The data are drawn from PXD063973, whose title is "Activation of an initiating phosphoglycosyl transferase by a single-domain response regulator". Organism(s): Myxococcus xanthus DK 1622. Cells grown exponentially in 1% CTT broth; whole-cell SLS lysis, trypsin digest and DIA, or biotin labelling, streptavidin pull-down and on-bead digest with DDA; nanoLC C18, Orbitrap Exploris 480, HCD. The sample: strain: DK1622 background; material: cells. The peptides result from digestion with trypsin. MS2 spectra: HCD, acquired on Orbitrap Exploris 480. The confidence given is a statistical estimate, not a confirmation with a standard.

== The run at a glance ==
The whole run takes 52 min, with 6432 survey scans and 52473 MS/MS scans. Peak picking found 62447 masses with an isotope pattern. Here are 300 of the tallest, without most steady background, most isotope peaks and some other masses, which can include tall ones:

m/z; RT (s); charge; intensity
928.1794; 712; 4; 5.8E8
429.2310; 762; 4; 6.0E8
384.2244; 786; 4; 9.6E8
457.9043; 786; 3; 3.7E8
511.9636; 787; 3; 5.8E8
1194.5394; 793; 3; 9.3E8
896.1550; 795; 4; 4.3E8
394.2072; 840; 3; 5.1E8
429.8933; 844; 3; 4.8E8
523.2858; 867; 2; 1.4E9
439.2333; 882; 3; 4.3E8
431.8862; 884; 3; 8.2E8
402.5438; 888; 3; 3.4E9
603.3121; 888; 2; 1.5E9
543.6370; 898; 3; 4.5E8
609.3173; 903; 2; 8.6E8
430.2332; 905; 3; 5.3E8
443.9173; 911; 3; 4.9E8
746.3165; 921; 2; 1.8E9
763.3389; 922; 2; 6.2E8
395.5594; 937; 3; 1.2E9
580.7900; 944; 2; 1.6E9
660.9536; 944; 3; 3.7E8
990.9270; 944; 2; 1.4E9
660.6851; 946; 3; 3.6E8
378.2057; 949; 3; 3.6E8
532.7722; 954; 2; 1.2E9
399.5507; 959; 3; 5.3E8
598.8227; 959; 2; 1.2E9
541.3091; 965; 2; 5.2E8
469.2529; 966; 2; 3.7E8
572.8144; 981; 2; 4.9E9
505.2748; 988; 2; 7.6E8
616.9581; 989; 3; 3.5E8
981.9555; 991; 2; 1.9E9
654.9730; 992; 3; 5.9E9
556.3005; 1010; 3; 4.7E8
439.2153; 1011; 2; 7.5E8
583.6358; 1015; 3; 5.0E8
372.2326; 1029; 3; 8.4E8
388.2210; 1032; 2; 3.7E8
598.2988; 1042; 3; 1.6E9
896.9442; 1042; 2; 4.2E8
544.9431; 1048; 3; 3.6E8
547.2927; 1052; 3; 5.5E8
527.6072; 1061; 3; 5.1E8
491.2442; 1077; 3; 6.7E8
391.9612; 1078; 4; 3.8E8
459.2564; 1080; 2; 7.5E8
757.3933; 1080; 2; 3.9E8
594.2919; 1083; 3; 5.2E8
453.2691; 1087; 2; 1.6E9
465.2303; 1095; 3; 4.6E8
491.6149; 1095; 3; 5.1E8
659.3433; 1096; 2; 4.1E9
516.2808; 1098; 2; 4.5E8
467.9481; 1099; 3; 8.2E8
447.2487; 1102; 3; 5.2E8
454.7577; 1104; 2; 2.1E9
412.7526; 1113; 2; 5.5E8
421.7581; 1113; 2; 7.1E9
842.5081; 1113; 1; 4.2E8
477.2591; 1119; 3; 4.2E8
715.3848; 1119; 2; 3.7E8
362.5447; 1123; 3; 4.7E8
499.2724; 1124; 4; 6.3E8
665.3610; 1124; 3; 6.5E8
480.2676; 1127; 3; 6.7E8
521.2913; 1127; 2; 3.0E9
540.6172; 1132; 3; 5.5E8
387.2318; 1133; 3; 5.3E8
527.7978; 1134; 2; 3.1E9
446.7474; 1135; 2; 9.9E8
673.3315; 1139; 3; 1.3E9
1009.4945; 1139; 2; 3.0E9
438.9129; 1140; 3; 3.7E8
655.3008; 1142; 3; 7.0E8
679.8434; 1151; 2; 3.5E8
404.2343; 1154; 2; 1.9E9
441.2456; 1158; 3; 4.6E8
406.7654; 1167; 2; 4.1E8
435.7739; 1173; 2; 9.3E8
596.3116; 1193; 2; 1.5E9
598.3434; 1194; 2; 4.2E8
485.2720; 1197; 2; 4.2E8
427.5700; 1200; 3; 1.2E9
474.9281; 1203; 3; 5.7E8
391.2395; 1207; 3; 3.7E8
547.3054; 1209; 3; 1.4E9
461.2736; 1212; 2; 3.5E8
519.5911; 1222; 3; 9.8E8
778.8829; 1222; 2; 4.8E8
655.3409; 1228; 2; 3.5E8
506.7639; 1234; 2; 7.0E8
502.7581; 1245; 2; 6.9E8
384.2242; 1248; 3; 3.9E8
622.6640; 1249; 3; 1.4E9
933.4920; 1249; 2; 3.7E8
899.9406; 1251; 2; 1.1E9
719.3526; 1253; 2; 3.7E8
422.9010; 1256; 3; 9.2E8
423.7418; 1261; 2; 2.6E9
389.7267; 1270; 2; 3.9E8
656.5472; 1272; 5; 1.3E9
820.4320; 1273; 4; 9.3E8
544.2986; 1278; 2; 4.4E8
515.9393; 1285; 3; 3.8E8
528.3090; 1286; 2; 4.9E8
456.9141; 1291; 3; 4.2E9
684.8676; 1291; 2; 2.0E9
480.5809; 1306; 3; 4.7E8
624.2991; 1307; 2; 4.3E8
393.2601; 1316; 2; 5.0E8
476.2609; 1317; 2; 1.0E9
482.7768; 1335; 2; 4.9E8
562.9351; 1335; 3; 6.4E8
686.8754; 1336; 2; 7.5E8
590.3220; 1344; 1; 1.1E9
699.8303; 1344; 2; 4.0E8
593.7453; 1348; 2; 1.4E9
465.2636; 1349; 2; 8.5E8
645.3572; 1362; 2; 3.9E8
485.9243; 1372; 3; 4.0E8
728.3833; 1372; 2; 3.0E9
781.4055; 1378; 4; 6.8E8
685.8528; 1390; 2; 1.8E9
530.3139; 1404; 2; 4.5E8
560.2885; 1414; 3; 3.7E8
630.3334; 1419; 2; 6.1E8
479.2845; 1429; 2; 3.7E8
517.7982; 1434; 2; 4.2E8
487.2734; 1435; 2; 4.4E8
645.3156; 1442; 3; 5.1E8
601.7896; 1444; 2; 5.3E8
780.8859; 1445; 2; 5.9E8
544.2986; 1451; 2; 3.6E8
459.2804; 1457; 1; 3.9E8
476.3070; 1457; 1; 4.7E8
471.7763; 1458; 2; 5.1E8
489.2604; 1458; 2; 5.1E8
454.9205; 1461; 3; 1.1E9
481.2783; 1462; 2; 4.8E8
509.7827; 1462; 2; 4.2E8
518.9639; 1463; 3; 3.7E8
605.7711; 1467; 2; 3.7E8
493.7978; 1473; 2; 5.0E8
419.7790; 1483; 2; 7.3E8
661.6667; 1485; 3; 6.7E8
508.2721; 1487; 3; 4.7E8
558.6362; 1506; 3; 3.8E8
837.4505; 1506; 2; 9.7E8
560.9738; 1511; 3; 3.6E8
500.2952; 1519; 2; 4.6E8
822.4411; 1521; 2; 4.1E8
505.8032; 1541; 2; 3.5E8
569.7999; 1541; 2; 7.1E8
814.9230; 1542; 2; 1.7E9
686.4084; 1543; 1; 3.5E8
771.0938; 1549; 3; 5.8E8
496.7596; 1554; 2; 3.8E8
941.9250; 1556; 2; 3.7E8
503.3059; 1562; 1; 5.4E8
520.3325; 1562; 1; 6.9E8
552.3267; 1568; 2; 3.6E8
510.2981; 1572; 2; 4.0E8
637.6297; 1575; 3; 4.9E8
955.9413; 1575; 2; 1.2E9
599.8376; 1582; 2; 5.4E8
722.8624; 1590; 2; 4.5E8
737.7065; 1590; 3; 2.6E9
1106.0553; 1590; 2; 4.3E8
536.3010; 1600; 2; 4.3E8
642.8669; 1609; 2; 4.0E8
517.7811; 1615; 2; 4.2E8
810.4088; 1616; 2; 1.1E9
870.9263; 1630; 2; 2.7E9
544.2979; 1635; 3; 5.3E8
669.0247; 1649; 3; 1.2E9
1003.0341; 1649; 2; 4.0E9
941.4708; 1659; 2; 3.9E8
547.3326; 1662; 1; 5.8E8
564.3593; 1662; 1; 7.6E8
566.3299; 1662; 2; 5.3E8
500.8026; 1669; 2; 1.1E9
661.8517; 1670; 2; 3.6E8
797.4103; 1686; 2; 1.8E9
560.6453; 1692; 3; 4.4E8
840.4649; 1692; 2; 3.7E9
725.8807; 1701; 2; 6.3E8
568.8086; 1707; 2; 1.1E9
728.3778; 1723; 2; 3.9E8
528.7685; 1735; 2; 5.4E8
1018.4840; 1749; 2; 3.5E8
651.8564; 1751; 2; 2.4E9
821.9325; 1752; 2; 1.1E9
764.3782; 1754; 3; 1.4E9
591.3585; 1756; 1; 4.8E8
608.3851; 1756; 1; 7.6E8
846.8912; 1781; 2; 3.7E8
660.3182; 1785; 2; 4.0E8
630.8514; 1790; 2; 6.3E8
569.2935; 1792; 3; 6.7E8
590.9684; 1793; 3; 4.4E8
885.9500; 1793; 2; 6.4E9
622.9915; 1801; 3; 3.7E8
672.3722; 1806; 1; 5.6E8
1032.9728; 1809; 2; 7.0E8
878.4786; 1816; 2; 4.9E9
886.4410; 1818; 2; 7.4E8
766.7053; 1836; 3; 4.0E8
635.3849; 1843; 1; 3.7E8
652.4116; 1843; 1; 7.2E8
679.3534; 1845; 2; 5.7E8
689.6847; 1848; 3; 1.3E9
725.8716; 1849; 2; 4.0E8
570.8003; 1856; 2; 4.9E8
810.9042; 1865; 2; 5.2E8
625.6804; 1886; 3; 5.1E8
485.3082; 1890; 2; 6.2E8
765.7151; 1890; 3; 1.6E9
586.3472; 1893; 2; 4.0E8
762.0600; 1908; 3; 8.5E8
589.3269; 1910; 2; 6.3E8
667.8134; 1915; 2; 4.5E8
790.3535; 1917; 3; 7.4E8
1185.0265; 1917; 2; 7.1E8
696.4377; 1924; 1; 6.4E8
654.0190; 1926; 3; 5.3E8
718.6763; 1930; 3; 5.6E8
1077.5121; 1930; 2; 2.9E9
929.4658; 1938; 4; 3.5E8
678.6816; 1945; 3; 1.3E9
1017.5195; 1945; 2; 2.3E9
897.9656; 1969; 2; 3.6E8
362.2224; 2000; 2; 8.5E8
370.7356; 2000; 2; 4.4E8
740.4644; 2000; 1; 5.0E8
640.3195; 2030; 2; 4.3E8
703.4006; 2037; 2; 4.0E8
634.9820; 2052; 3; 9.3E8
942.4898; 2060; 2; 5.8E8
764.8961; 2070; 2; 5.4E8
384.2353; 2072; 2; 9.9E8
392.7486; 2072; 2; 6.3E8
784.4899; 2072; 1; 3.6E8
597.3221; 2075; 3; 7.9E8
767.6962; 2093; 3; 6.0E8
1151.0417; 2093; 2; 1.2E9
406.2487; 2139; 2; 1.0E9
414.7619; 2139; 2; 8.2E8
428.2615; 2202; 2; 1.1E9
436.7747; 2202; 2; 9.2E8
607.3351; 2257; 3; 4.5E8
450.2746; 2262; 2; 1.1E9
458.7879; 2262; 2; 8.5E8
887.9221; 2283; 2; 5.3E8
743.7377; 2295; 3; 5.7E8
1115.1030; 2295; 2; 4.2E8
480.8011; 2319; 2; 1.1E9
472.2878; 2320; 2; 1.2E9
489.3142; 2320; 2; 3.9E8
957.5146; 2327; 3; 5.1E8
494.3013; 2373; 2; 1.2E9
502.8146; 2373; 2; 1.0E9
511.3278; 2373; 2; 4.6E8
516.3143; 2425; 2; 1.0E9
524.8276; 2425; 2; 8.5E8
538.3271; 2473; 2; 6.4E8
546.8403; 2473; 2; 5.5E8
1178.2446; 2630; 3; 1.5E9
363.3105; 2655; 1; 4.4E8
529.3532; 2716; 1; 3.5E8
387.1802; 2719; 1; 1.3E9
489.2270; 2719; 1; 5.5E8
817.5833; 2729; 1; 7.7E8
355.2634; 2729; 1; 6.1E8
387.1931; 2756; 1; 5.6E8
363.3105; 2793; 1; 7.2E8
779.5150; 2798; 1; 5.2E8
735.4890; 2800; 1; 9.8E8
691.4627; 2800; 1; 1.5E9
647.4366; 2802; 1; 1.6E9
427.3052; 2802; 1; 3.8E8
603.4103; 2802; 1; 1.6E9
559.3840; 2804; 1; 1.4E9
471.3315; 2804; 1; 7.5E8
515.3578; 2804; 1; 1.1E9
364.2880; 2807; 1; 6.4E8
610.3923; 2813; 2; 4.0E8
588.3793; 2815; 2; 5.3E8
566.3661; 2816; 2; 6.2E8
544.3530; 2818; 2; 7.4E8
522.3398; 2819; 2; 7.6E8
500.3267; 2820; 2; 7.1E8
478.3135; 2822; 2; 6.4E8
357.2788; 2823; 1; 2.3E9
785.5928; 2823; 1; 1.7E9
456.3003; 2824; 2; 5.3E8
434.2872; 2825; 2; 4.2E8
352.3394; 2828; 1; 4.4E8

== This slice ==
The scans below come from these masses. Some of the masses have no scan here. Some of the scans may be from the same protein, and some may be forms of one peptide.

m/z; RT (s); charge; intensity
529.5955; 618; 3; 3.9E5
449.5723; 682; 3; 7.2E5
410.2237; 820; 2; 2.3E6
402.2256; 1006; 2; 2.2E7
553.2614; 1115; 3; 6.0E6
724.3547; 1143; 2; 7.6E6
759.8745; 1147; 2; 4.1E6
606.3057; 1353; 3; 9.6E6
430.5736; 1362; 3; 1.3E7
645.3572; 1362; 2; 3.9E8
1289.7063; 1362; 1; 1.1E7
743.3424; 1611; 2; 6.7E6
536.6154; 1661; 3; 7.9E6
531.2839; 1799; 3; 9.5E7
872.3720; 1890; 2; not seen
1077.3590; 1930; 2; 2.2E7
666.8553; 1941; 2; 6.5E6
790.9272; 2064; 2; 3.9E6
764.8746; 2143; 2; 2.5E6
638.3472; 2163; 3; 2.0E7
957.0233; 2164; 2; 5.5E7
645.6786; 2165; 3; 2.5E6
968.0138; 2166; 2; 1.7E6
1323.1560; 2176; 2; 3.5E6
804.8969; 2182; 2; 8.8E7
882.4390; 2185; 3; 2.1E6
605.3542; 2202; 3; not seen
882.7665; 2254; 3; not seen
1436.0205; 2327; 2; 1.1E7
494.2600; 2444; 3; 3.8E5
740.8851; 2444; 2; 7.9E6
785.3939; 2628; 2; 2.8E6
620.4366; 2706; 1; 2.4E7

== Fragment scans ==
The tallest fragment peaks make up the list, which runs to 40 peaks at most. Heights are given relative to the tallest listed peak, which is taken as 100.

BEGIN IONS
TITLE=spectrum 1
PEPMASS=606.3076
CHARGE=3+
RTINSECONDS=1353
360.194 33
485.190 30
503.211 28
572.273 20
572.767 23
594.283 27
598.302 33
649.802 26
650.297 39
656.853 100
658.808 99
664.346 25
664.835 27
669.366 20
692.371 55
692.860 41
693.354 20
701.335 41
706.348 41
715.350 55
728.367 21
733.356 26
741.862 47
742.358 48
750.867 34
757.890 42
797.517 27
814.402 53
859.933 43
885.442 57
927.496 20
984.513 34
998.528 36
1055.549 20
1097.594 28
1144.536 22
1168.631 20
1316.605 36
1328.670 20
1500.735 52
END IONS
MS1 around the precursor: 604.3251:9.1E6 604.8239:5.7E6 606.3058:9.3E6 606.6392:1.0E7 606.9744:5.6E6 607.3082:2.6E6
Annotation:
503.211: b5
594.283: b11^2+
1316.605: b12 +E
658.808: b12^2+
715.350: b13^2+ +L
1500.735: b14 +A
750.867: b14^2+
814.402: y15-17^2+
649.802: b12-18^2+
650.297: b12-17^2+
706.348: b13-18^2+
741.862: b14-18^2+
742.358: b14-17^2+
First choice: ATNSELSEARQELAVAQ
Confidence: leaning, 65%

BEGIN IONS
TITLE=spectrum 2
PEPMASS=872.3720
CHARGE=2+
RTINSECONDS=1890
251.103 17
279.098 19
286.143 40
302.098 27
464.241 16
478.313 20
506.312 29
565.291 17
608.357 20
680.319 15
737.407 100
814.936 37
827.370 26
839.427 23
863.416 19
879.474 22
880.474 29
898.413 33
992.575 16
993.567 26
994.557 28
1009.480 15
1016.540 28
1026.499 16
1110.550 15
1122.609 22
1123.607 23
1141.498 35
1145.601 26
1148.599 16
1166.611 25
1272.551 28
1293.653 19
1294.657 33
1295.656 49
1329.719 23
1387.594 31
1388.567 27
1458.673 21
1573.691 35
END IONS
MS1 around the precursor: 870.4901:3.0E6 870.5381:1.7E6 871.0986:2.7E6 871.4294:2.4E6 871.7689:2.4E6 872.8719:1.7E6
Annotation:
464.241: y3 +WMK
565.291: y4 +T
680.319: y5 +D
827.370: y6 +F
898.413: y7 +A
1026.499: y8 +Q
1141.498: y9 +D
1272.551: y10 +M
1387.594: y11 +D
286.143: b3 +VAD
First choice: VADADMDQAFDTWMK
Confidence: confident, 99%

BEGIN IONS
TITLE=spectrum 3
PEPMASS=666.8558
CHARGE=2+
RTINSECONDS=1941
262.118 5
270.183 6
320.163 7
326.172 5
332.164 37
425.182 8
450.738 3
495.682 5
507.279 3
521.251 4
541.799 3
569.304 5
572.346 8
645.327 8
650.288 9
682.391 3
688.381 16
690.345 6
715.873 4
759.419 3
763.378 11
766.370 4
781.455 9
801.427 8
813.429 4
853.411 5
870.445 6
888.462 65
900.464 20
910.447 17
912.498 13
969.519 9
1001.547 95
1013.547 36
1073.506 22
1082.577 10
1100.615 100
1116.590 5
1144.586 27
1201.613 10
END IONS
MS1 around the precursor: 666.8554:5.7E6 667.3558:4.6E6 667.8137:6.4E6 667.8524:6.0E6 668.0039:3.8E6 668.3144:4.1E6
Annotation:
320.163: y3 +MGL
645.327: y6 +PDL
801.427: y7 +R
888.462: y8 +S
1001.547: y9 +I
1100.615: y10 +V
332.164: b3 +TMV
688.381: b6 +ISR
900.464: b8 +PD
450.738: b8^2+
1013.547: b9 +L
507.279: b9^2+
1144.586: b10 +M
1201.613: b11 +G
870.445: y8-18
1116.590: a10
326.172: int. PDL
First choice: TMVISRPDLMGL
Confidence: confident, 99%

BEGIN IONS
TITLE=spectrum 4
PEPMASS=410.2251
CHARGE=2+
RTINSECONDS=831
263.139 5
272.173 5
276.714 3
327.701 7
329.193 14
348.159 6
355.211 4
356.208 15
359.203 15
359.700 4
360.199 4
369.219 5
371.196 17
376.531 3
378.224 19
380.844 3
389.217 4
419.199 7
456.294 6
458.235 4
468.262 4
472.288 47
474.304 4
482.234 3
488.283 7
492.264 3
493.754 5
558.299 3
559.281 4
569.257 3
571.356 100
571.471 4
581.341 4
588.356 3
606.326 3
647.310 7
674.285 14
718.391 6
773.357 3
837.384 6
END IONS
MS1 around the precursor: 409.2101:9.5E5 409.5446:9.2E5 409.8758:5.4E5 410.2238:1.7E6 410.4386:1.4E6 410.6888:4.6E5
Annotation:
272.173: y2 +RP
359.203: y3 +S
472.288: y4 +I
571.356: y5 +V
718.391: y6 +M[Oxidation]
359.700: y6^2+
348.159: b3 +TM[Oxidation]V
327.701: y6-64^2+
378.224: precursor-64^2+
456.294: int. VISR
First choice: TM[Oxidation]VISRP
Confidence: confident, 99%

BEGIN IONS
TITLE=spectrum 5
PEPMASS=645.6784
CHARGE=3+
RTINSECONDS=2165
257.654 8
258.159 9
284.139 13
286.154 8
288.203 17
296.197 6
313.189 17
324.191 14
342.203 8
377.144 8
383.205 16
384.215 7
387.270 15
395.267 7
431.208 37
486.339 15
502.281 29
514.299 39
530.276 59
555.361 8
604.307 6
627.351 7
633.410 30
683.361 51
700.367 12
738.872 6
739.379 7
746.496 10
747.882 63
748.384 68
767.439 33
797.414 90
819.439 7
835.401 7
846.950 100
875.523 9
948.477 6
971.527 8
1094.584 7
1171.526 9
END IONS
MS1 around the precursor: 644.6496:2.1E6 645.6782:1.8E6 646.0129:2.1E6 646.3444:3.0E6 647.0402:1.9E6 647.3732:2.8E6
Annotation:
288.203: y2 +IR
387.270: y3 +V
486.339: y4 +V
633.410: y5 +F
746.496: y6 +L
683.361: y12^2+
747.882: y13^2+ +E
797.414: y14^2+ +V
846.950: y15^2+ +V
342.203: b3 +EIV
738.872: y13-18^2+
324.191: b3-18
1171.526: b11-18
739.379: y13-18^2+ isotope
748.384: y13^2+ isotope
First choice: EIVVEGQPGEELFVVIR + a sodium ion in place of a proton (+21.982 Da) (site open)
Confidence: fairly confident, 90%

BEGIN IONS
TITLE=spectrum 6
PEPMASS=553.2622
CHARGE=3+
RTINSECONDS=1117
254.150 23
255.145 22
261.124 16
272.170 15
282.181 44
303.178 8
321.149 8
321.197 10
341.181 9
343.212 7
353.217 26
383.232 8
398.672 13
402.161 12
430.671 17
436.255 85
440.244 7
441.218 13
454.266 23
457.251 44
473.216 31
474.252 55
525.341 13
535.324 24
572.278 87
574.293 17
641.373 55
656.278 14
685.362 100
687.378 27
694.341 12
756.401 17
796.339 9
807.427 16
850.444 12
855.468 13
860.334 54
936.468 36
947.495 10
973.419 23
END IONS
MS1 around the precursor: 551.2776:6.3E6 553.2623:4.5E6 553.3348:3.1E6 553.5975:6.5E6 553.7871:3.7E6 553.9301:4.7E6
Annotation:
272.170: y2 +PR
343.212: y3 +A
457.251: y4 +N
572.278: y5 +D
685.362: y6 +I
855.468: y8 +GL
656.278: b7
402.161: b8^2+ +M[Oxidation]
860.334: b9 +G
430.671: b9^2+
973.419: b10 +L
255.145: y2-17
796.339: b9-64
First choice: AGGHFGEM[Oxidation]GLIDNAPR
Confidence: confident, 99%

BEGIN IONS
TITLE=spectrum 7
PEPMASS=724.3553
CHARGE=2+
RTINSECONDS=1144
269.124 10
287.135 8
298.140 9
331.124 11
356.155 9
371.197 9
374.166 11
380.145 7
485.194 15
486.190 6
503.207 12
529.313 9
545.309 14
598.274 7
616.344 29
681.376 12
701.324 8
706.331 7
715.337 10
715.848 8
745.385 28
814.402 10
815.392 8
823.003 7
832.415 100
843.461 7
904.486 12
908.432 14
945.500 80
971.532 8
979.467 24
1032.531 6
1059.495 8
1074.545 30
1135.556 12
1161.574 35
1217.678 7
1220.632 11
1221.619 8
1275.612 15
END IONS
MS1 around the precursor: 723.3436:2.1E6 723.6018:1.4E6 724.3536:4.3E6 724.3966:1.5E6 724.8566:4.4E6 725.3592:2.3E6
Annotation:
545.309: y4
616.344: y5 +A
745.385: y6 +E
832.415: y7 +S
945.500: y8 +L
1074.545: y9 +E
1161.574: y10 +S
1275.612: y11 +N
287.135: b3 +ATN
374.166: b4 +S
503.207: b5 +E
1059.495: b10
371.197: y3-18
814.402: y7-18
815.392: y7-17
269.124: b3-18
356.155: b4-18
485.194: b5-18
486.190: b5-17
598.274: b6-18
715.848: precursor-17^2+
331.124: int. NSE
First choice: ATNSELSEARQEL
Confidence: confident, 99%

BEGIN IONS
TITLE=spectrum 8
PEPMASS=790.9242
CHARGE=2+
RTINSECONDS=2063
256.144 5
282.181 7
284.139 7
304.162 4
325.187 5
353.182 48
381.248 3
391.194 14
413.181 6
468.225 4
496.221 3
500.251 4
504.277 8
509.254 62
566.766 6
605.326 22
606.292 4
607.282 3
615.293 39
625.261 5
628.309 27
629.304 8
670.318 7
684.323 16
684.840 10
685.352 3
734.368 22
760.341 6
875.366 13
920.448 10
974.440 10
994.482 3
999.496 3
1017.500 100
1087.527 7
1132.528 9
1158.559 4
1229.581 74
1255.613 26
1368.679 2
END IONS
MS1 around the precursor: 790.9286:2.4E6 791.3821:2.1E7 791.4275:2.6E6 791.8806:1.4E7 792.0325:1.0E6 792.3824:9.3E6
Annotation:
629.304: y6
760.341: y7 +M
875.366: y8 +D
974.440: y9 +V
1087.527: y10 +L
1158.559: y11 +A
1255.613: y12 +P
628.309: y12^2+
1368.679: y13 +L
684.840: y13^2+
First choice: VLLPALVDMGGPENR
Confidence: confident, 99%

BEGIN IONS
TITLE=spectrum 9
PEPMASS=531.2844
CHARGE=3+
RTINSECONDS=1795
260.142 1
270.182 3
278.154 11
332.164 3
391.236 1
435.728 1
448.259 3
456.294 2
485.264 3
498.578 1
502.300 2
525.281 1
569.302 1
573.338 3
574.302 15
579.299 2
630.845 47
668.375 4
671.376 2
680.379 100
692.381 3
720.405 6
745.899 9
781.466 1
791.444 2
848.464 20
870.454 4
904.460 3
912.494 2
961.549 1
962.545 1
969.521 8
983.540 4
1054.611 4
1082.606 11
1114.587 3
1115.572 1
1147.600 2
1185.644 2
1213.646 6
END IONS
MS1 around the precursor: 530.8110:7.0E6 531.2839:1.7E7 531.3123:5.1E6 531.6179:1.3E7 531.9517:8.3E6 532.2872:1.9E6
Against scan 3, the neutral mass is about 259.13 Da heavier. The peaks in common include that scan's b3. Moved by the same mass: scan 3's y3 to 579.299 (y5 here), y6 to 904.460 (y8 here), y8 to 1147.600 (y10 here).
Annotation:
278.154: y2 +MK
391.236: y3 +L
448.259: y4 +G
579.299: y5 +M
692.381: y6 +L
904.460: y8 +PD
1147.600: y10 +SR
574.302: y10^2+
630.845: y11^2+ +I
680.379: y12^2+ +V
745.899: y13^2+ +M
332.164: b3 +TMV
260.142: y2-18
671.376: y12-18^2+
525.281: precursor-18^3+
456.294: int. VISR
First choice: TMVISRPDLMGLMK
Confidence: confident, 99%
Apparently also in the isolation window: VLGAFALVDR, 2+, precursor 530.81. Ions: b3 270.182, y4 502.300, y5 573.338, y6 720.405, y7 791.444, y8 848.464, y9 961.549

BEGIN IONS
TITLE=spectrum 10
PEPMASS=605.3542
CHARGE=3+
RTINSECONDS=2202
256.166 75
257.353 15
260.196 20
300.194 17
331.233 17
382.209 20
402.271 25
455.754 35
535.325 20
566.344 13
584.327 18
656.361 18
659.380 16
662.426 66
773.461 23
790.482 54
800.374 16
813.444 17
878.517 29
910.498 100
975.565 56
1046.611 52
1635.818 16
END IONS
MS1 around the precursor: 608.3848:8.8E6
Annotation:
260.196: y2 +LK
331.233: y3 +A
402.271: y4 +A
662.426: y6 +FI
790.482: y7 +Q
975.565: y9 +GQ
1046.611: y10 +A
659.380: y13^2+ +TGL
256.166: b3 +AAL
773.461: y7-17
878.517: b11-18
First choice: AALIGATGLAGQQFIAALK
Confidence: confident, 99%

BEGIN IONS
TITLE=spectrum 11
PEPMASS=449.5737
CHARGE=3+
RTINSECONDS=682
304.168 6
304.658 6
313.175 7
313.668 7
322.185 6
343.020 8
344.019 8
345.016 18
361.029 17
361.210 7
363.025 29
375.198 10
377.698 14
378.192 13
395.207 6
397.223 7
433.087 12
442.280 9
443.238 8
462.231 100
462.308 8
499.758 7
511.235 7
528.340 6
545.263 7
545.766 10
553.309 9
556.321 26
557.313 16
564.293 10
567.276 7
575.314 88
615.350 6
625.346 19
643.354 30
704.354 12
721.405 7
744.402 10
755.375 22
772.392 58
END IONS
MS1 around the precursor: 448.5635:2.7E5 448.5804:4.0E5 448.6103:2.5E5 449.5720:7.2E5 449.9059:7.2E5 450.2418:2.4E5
Annotation:
375.198: y3 +EAR
462.231: y4 +S
575.314: y5 +L
704.354: y6 +E
442.280: b4
556.321: b5 +N
643.354: b6 +S
322.185: b6^2+
772.392: b7 +E
443.238: b8^2+ +L
557.313: y5-18
625.346: b6-18
313.175: b6-18^2+
313.668: b6-17^2+
755.375: b7-17
377.698: b7-18^2+
378.192: b7-17^2+
744.402: a7
First choice: LRATNSELSEAR
Confidence: confident, 99%

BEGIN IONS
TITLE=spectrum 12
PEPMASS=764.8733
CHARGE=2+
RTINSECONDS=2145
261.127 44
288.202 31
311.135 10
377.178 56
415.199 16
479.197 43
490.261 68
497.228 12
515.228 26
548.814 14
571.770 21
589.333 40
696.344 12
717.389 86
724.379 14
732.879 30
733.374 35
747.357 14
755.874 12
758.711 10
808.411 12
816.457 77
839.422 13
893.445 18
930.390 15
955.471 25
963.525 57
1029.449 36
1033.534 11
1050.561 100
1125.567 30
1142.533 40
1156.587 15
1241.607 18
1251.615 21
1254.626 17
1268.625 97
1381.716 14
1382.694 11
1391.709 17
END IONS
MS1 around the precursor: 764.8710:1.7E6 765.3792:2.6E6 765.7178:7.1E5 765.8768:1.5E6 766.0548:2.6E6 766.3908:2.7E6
Annotation:
377.178: y3 +SDR
490.261: y4 +L
589.333: y5 +V
717.389: y6 +Q
816.457: y7 +V
963.525: y8 +F
1050.561: y9 +S
1268.625: y10 +W[Dioxidation]
1381.716: y11 +L
261.127: b2 +M[Oxidation]L
479.197: b3 +W[Dioxidation]
1033.534: y9-17
415.199: b3-64
732.879: precursor-64^2+
755.874: precursor-18^2+
733.374: precursor-64^2+ isotope
First choice: M[Oxidation]LW[Dioxidation]SFVQVLSDR
Confidence: fairly confident, 90%

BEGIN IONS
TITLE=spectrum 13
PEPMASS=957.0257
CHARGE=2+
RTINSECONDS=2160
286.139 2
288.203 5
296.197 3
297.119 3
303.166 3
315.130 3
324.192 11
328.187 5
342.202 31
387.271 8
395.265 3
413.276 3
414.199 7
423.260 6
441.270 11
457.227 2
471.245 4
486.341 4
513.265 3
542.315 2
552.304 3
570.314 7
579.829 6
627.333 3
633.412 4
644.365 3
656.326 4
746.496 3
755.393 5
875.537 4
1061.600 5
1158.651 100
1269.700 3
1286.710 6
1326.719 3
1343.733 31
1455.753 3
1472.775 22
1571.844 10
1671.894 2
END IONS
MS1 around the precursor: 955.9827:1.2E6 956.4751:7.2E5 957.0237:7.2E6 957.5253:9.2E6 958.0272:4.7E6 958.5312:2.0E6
Against scan 5, the neutral mass is about 21.98 Da lighter. Recurring here: scan 5's b3, y2, y3, y4, y5 and y6.
Annotation:
288.203: y2 +IR
387.271: y3 +V
486.341: y4 +V
633.412: y5 +F
746.496: y6 +L
875.537: y7 +E
1061.600: y9 +GE
1158.651: y10 +P
579.829: y10^2+
1286.710: y11 +Q
1343.733: y12 +G
1472.775: y13 +E
1571.844: y14 +V
342.202: b3 +EIV
441.270: b4 +V
570.314: b5 +E
627.333: b6 +G
755.393: b7 +Q
1455.753: y13-17
324.192: b3-18
423.260: b4-18
552.304: b5-18
413.276: a4
542.315: a5
286.139: int. VEG
297.119: int. EGQ-18
315.130: int. EGQ
328.187: int. VVE
414.199: int. VEGQ
First choice: EIVVEGQPGEELFVVIR
Confidence: confident, 99%

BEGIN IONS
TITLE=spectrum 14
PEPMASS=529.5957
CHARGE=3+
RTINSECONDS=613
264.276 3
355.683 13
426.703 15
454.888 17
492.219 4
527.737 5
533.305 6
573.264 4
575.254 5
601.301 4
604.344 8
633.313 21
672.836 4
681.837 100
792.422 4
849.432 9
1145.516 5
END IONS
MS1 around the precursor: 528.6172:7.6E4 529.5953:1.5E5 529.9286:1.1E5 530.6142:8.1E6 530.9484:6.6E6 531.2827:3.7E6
Annotation:
533.305: y5
604.344: y6 +A
849.432: y9 +GGM
601.301: b5
426.703: b8^2+ +HGG
492.219: b9^2+ +M
527.737: b10^2+ +A
First choice: LDRDTHGGMATTVGR
Confidence: fairly confident, 90%

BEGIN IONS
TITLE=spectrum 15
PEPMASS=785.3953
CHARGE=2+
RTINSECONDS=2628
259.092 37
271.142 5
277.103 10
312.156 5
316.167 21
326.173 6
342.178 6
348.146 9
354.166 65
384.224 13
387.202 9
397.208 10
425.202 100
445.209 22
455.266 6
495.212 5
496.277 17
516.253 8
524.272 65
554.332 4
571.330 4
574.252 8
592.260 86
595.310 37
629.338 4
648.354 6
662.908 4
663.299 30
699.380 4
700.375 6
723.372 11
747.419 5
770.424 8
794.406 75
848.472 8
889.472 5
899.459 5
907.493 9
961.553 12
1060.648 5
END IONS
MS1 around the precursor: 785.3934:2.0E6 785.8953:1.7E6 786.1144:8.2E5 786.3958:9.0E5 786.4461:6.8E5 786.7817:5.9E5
Annotation:
277.103: y2 +EE
348.146: y3 +A
495.212: y4 +F
592.260: y5 +P
663.299: y6 +A
354.166: b3 +[Gln->pyro-Glu]-QEL
425.202: b4 +A
524.272: b5 +V
595.310: b6 +A
723.372: b7 +Q
794.406: b8 +A
907.493: b9 +I
259.092: y2-18
574.252: y5-18
889.472: b9-18
326.173: a3
397.208: a4
496.277: a5
271.142: int. AQA
316.167: int. APF
384.224: int. AQAI
387.202: int. APFA
445.209: int. PFAE
First choice: [Gln->pyro-Glu]-QELAVAQAIAPFAEE
Confidence: confident, 99%

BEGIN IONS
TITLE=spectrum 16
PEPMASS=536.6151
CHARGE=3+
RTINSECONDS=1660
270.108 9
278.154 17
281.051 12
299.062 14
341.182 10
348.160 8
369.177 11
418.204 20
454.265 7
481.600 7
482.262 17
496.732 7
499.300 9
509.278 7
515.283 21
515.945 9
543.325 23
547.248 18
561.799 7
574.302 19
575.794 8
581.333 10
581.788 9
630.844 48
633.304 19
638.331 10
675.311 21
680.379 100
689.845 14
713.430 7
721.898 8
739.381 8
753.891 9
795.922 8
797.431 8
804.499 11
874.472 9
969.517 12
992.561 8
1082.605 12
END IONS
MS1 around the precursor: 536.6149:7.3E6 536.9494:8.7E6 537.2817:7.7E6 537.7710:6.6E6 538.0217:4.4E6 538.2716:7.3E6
Compared with scan 9, the neutral mass is about 15.99 Da heavier. The peaks in common include scan 9's y2, y10^2+, y11^2+ and y12^2+. Moved by the same mass, divided by the ion's charge: scan 9's b3 to 348.160, y13^2+ to 753.891.
Annotation:
278.154: y2 +MK
574.302: y10^2+
630.844: y11^2+ +I
680.379: y12^2+ +V
753.891: y13^2+ +M[Oxidation]
348.160: b3 +TM[Oxidation]V
721.898: y13-64^2+
515.283: precursor-64^3+
First choice: TM[Oxidation]VISRPDLMGLMK
Confidence: fairly confident, 90%

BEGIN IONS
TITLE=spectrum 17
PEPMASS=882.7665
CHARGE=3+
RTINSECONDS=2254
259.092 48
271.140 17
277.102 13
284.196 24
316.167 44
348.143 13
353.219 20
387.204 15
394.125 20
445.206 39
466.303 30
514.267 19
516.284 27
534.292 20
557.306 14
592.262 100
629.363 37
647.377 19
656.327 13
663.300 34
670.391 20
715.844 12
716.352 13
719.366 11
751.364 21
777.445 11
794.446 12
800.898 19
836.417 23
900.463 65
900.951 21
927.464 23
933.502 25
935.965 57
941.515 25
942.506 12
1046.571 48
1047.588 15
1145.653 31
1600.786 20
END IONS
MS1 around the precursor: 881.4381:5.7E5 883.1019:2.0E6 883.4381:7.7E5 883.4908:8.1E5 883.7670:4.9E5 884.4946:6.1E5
Compared with scan 15, this peptide measures about 1076.50 Da heavier. Shared peaks include that scan's y2, y3, y5 and y6. Shifted by that mass: scan 15's b5 to 1600.786 (b15 here).
Annotation:
277.102: y2 +EE
348.143: y3 +A
592.262: y5 +PF
663.300: y6 +A
715.844: b13^2+
751.364: b14^2+ +A
1600.786: b15 +V
800.898: b15^2+
836.417: b16^2+ +A
935.965: b18^2+ +QA
259.092: y2-18
271.140: int. AQA
284.196: int. LAV
316.167: int. APF
353.219: int. AIAP
387.204: int. APFA
716.352: b13^2+ isotope
First choice: ATN[Deamidated]SELSEARQELAVAQAIAPFAEE
Confidence: leaning, 70%
Alternative assignments: ATNSELSEARQ[Deamidated]ELAVAQAIAPFAEE (doubtful, 5%)
Localization is not certain.

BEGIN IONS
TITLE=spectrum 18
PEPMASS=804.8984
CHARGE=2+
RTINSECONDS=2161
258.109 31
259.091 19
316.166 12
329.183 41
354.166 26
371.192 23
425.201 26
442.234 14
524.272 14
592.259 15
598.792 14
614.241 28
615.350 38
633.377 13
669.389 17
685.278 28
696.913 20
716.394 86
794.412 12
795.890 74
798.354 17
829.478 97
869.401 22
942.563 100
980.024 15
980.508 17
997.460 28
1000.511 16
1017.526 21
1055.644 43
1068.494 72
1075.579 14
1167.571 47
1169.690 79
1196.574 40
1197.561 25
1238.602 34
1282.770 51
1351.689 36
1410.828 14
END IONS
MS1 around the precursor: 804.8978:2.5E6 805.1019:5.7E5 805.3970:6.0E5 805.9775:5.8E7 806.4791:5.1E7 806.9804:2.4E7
Annotation:
614.241: y5
685.278: y6 +A
798.354: y7 +I
869.401: y8 +A
997.460: y9 +Q
1068.494: y10 +A
1167.571: y11 +V
1238.602: y12 +A
1351.689: y13 +L
258.109: b2 +QE
371.192: b3 +L
442.234: b4 +A
354.166: b3-17
425.201: b4-17
524.272: b5-17
794.412: b8-17
1075.579: b11-17
795.890: precursor-18^2+
316.166: int. APF
First choice: QELAVAQAIAPFAEE with a sodium ion in place of a proton (+21.982 Da); the site is not settled
Confidence: fairly confident, 90%

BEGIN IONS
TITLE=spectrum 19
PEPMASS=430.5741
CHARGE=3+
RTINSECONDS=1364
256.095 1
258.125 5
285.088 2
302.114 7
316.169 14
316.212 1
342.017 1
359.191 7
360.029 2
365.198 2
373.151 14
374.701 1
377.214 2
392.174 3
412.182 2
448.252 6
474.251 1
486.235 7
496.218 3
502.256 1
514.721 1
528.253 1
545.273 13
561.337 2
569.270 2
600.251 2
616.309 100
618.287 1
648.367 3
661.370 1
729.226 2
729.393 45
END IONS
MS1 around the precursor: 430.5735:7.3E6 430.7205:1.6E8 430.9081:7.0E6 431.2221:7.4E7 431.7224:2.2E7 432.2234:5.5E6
Annotation:
377.214: y3 +TTR
448.252: y4 +A
561.337: y5 +I
648.367: y6 +S
316.169: y6-17^2+
412.182: b4-18
First choice: EQTAVLSIATTR
Confidence: fairly confident, 90%
Apparently also in the isolation window: MLAWDPK, 2+, precursor 430.72. Ions: y3 359.191, y4 545.273, y5 616.309, y6 729.393

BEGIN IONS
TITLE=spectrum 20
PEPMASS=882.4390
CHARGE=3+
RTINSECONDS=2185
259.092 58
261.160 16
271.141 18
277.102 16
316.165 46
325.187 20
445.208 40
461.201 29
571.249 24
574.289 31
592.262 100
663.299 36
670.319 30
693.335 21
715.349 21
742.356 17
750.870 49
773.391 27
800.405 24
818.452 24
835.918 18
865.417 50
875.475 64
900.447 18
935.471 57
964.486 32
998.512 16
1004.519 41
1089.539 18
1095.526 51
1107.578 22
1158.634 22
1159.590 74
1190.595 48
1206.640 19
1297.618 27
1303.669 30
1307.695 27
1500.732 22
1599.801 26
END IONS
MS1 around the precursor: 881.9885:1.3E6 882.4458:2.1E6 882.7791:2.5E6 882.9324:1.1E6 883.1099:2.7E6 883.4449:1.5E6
Compared with scan 15, this peptide measures about 1075.52 Da heavier. Shared peaks include that scan's y2, y5 and y6. Moved by the same mass: scan 15's b4 to 1500.732 (b14 here), b5 to 1599.801 (b15 here).
Annotation:
277.102: y2 +EE
592.262: y5 +PFA
663.299: y6 +A
715.349: b13^2+
1500.732: b14 +A
750.870: b14^2+
1599.801: b15 +V
800.405: b15^2+
835.918: b16^2+ +A
935.471: b18^2+ +QA
259.092: y2-18
742.356: b14-17^2+
271.141: int. AQA
316.165: int. APF
445.208: int. PFAE
First choice: ATNSELSEARQELAVAQAIAPFAEE
Confidence: fairly confident, 90%
Apparently also in the isolation window: SPFELWEGPGGVLYGR, 2+, precursor 882.44. Ions: b4 461.201, b5 574.289, y8 818.452, y9 875.475, y10 1004.519, y11 1190.595

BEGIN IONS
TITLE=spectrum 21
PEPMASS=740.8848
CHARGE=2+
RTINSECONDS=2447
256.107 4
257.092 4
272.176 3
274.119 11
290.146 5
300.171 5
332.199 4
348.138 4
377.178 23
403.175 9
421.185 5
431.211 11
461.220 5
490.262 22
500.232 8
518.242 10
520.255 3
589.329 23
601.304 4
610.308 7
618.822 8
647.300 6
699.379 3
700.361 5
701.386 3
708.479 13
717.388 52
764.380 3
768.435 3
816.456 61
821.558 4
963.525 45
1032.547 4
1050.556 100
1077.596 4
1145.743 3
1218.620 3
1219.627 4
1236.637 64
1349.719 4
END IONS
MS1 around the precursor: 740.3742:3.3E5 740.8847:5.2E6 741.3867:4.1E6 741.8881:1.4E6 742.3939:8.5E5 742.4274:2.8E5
Compared with scan 12, the neutral mass is about 47.98 Da lighter. The peaks in common include scan 12's y3, y4, y5, y6, y7, y8 and y9. Moved by the same mass: that scan's b3 to 431.211.
Annotation:
290.146: y2 +DR
377.178: y3 +S
490.262: y4 +L
589.329: y5 +V
717.388: y6 +Q
816.456: y7 +V
963.525: y8 +F
1050.556: y9 +S
1236.637: y10 +W
618.822: y10^2+
1349.719: y11 +L
431.211: b3 +MLW
518.242: b4 +S
764.380: b6 +FV
699.379: y6-18
700.361: y6-17
1032.547: y9-18
1218.620: y10-18
610.308: y10-17^2+
500.232: b4-18
647.300: b5-18
256.107: int. WS-18
272.176: int. LW-28
274.119: int. WS
300.171: int. LW
403.175: int. WSF-18
421.185: int. WSF
520.255: int. WSFV
1219.627: y10-18 isotope
First choice: MLWSFVQVLSDR
Confidence: confident, 99%

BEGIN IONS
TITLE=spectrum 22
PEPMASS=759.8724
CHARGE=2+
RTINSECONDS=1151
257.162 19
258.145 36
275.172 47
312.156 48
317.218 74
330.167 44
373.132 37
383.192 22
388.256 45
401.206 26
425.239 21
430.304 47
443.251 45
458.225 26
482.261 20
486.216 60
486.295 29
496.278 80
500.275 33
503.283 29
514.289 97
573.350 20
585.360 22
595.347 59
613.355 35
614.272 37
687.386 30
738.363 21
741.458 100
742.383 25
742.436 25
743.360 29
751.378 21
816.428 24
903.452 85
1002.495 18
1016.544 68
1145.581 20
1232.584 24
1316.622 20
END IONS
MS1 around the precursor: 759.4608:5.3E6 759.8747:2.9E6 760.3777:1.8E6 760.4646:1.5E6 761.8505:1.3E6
Compared with scan 7, the neutral mass is about 71.03 Da heavier. Shifted by that mass: that scan's y5 to 687.386 (y6 here), y6 to 816.428 (y7 here), y7 to 903.452 (y8 here), y8 to 1016.544 (y9 here), y9 to 1145.581 (y10 here).
Annotation:
687.386: y6
816.428: y7 +E
903.452: y8 +S
1016.544: y9 +L
1145.581: y10 +E
1316.622: b12
751.378: precursor-17^2+
First choice: ATNSELSEARQELA
Confidence: fairly confident, 90%

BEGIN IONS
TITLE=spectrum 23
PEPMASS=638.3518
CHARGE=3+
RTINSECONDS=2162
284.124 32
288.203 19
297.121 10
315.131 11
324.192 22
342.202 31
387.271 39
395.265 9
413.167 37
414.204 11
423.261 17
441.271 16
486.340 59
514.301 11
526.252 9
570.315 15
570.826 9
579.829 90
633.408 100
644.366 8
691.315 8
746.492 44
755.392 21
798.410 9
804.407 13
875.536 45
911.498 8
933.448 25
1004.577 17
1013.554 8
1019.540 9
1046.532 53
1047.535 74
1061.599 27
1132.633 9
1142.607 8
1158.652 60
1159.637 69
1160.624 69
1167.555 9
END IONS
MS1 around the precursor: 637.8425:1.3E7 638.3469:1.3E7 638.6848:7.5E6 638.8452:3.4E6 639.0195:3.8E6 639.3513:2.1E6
Same neutral mass as scan 13, at another charge and at about the same time. Shared peaks include scan 13's y3, y4, y5, y6, y7, y9, y10 and y10^2+.
Annotation:
288.203: y2 +IR
387.271: y3 +V
486.340: y4 +V
633.408: y5 +F
746.492: y6 +L
875.536: y7 +E
1004.577: y8 +E
1061.599: y9 +G
1158.652: y10 +P
579.829: y10^2+
342.202: b3 +EIV
441.271: b4 +V
570.315: b5 +E
755.392: b7 +GQ
1167.555: b11
570.826: y10-18^2+
324.192: b3-18
423.261: b4-18
284.124: int. PGE
297.121: int. EGQ-18
315.131: int. EGQ
413.167: int. PGEE
526.252: int. PGEEL
First choice: EIVVEGQPGEELFVVIR
Confidence: confident, 99%

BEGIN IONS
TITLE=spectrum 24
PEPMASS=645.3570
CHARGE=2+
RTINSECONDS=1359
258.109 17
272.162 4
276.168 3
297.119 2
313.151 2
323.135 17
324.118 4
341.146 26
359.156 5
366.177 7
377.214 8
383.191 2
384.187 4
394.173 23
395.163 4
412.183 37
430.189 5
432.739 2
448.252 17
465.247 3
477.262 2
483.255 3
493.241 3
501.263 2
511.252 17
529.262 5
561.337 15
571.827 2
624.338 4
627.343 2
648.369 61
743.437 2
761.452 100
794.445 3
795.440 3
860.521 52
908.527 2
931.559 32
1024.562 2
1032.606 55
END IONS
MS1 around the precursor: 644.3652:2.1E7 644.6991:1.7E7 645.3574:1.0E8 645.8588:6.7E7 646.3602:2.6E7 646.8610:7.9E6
Same neutral mass as scan 19, in a different charge state and at about the same time. Shared peaks include that scan's y3, y4, y5 and y6.
Annotation:
276.168: y2 +TR
377.214: y3 +T
448.252: y4 +A
561.337: y5 +I
648.369: y6 +S
761.452: y7 +L
860.521: y8 +V
931.559: y9 +A
1032.606: y10 +T
258.109: b2 +EQ
359.156: b3 +T
430.189: b4 +A
529.262: b5 +V
743.437: y7-18
571.827: y11-18^2+
341.146: b3-18
412.183: b4-18
511.252: b5-18
624.338: b6-18
272.162: int. TAV
First choice: EQTAVLSIATTR
Confidence: confident, 99%

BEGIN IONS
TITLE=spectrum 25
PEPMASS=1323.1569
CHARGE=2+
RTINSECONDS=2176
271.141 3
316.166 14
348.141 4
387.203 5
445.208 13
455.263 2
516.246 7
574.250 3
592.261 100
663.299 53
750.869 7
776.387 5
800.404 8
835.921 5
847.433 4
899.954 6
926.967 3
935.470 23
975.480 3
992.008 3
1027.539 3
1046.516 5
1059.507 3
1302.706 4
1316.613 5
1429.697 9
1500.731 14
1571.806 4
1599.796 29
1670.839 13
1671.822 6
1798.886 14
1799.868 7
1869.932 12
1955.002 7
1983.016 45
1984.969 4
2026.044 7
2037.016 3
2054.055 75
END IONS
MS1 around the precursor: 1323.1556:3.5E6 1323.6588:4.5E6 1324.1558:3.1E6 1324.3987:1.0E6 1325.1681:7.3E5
Same neutral mass as scan 20, in a different charge state and at about the same time. The peaks in common include that scan's b14, b14^2+, b15, b15^2+, b16^2+, b18^2+, y5 and y6.
Annotation:
348.141: y3 +AEE
592.261: y5 +PF
663.299: y6 +A
776.387: y7 +I
975.480: y9 +QA
1046.516: y10 +A
1059.507: b10
1316.613: b12 +QE
1429.697: b13 +L
1500.731: b14 +A
750.869: b14^2+
1599.796: b15 +V
800.404: b15^2+
1670.839: b16 +A
835.921: b16^2+
1798.886: b17 +Q
899.954: b17^2+
1869.932: b18 +A
935.470: b18^2+
1983.016: b19 +I
992.008: b19^2+
2054.055: b20 +A
1027.539: b20^2+
574.250: y5-18
2037.016: b20-17
1571.806: a15
271.141: int. AQA
316.166: int. APF
387.203: int. APFA
445.208: int. PFAE
First choice: ATNSELSEARQELAVAQAIAPFAEE
Confidence: fairly confident, 90%

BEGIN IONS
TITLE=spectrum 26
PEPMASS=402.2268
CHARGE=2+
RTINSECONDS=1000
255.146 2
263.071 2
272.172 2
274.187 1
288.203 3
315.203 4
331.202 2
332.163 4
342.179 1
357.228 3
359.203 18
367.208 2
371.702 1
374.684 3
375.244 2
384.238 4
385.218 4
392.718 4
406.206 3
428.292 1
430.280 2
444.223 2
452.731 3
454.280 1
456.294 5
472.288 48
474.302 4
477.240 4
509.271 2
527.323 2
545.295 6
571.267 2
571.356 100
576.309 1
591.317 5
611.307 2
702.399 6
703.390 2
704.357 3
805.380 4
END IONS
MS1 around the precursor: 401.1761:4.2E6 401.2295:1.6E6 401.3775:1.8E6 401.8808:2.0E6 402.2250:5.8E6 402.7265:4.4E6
Compared with scan 4, this peptide measures about 16.00 Da lighter. Recurring here: that scan's y2, y3, y4 and y5. Shifted by that mass: that scan's b3 to 332.163, y6 to 702.399.
Annotation:
272.172: y2 +RP
359.203: y3 +S
472.288: y4 +I
571.356: y5 +V
702.399: y6 +M
332.163: b3 +TMV
255.146: y2-17
342.179: y3-17
454.280: y4-18
456.294: int. VISR
First choice: TMVISRP
Confidence: confident, 99%

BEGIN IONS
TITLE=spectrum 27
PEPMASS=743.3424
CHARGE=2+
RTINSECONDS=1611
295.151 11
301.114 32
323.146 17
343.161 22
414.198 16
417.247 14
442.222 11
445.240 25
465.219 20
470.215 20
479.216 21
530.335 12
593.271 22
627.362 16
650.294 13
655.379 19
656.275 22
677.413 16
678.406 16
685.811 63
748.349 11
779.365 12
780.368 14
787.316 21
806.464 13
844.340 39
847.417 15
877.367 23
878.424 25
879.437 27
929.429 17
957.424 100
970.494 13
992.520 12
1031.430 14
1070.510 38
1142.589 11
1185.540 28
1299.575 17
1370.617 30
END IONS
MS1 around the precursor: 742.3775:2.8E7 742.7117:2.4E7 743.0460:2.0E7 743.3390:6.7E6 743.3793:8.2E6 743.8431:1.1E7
Annotation:
323.146: b4
470.215: b5 +F
656.275: b7 +GE
787.316: b8 +M
844.340: b9 +G
957.424: b10 +L
479.216: b10^2+
1070.510: b11 +I
1185.540: b12 +D
593.271: b12^2+
1299.575: b13 +N
650.294: b13^2+
1370.617: b14 +A
685.811: b14^2+
295.151: a4
442.222: a5
929.429: a10
301.114: int. DNA
343.161: int. IDN
414.198: int. IDNA
First choice: AGGHFGEMGLIDNAP
Confidence: confident, 99%

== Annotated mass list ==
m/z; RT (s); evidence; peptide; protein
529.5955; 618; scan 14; LDRDTHGGMATTVGR; asd
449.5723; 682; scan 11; LRATNSELSEAR; Protein phosphatase/cyclic nucleotide-binding domain protein (Q1D452)
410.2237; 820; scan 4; TM[Oxidation]VISRP; Protein phosphatase/cyclic nucleotide-binding domain protein (Q1D452)
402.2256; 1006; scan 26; TMVISRP; Protein phosphatase/cyclic nucleotide-binding domain protein (Q1D452)
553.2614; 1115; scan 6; AGGHFGEM[Oxidation]GLIDNAPR; Protein phosphatase/cyclic nucleotide-binding domain protein (Q1D452)
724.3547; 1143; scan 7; ATNSELSEARQEL; Protein phosphatase/cyclic nucleotide-binding domain protein (Q1D452)
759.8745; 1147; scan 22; ATNSELSEARQELA; Protein phosphatase/cyclic nucleotide-binding domain protein (Q1D452)
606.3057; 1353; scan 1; ATNSELSEARQELAVAQ (uncertain); Protein phosphatase/cyclic nucleotide-binding domain protein (Q1D452), if the peptide is right
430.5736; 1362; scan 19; EQTAVLSIATTR; Protein phosphatase/cyclic nucleotide-binding domain protein (Q1D452)
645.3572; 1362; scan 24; EQTAVLSIATTR; Protein phosphatase/cyclic nucleotide-binding domain protein (Q1D452)
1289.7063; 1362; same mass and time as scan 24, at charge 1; EQTAVLSIATTR; Protein phosphatase/cyclic nucleotide-binding domain protein (Q1D452)
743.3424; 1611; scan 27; AGGHFGEMGLIDNAP; Protein phosphatase/cyclic nucleotide-binding domain protein (Q1D452)
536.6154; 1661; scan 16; TM[Oxidation]VISRPDLMGLMK; Protein phosphatase/cyclic nucleotide-binding domain protein (Q1D452)
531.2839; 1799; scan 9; TMVISRPDLMGLMK; Protein phosphatase/cyclic nucleotide-binding domain protein (Q1D452)
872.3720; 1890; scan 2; VADADMDQAFDTWMK; HEXXH motif domain-containing protein (Q1D1Z7)
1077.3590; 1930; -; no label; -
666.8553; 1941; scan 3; TMVISRPDLMGL; Protein phosphatase/cyclic nucleotide-binding domain protein (Q1D452)
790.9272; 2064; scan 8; VLLPALVDMGGPENR; HEXXH motif domain-containing protein (Q1D1Z7)
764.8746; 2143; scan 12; M[Oxidation]LW[Dioxidation]SFVQVLSDR; Protein phosphatase/cyclic nucleotide-binding domain protein (Q1D452)
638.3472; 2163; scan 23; EIVVEGQPGEELFVVIR; Protein phosphatase/cyclic nucleotide-binding domain protein (Q1D452)
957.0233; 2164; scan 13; EIVVEGQPGEELFVVIR; Protein phosphatase/cyclic nucleotide-binding domain protein (Q1D452)
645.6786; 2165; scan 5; EIVVEGQPGEELFVVIR + a sodium ion in place of a proton (+21.982 Da) (site open); Protein phosphatase/cyclic nucleotide-binding domain protein (Q1D452)
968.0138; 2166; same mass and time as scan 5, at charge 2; EIVVEGQPGEELFVVIR, carrying a sodium ion in place of a proton (+21.982 Da) at an undetermined site; Protein phosphatase/cyclic nucleotide-binding domain protein (Q1D452)
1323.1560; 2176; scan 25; ATNSELSEARQELAVAQAIAPFAEE; Protein phosphatase/cyclic nucleotide-binding domain protein (Q1D452)
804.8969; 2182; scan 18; QELAVAQAIAPFAEE plus a sodium ion in place of a proton (+21.982 Da), site not determined; Protein phosphatase/cyclic nucleotide-binding domain protein (Q1D452)
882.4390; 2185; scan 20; ATNSELSEARQELAVAQAIAPFAEE; Protein phosphatase/cyclic nucleotide-binding domain protein (Q1D452)
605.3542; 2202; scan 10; AALIGATGLAGQQFIAALK; asd
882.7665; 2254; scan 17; ATN[Deamidated]SELSEARQELAVAQAIAPFAEE (uncertain); Protein phosphatase/cyclic nucleotide-binding domain protein (Q1D452), if the peptide is right
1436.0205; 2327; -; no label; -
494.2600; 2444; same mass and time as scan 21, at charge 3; MLWSFVQVLSDR; Protein phosphatase/cyclic nucleotide-binding domain protein (Q1D452)
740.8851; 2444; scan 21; MLWSFVQVLSDR; Protein phosphatase/cyclic nucleotide-binding domain protein (Q1D452)
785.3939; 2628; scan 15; [Gln->pyro-Glu]-QELAVAQAIAPFAEE; Protein phosphatase/cyclic nucleotide-binding domain protein (Q1D452)
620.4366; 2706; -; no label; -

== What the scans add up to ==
- Scans 2 and 8: 2 peptides of HEXXH motif domain-containing protein (MXAN_5173, Q1D1Z7). These scans cover residues 257-271 and 419-433 of its 473 residues.
- Scans 3, 4, 5, 6, 7, 9, 11, 12, 13, 15, 16, 18, 19, 20, 21, 22, 23, 24, 25, 26 and 27: 13 peptides of Protein phosphatase/cyclic nucleotide-binding domain protein (MXAN_4398, Q1D452). These scans cover residues 286-297, 304-320, 337-352, 364-377 and 386-424 of its 424 residues. Scans 1 and 17 may belong here too.
- Scans 10 and 14: 2 peptides of aspartate-semialdehyde dehydrogenase (asd, Q1D7W5). These scans cover residues 6-24 and 306-320 of its 362 residues.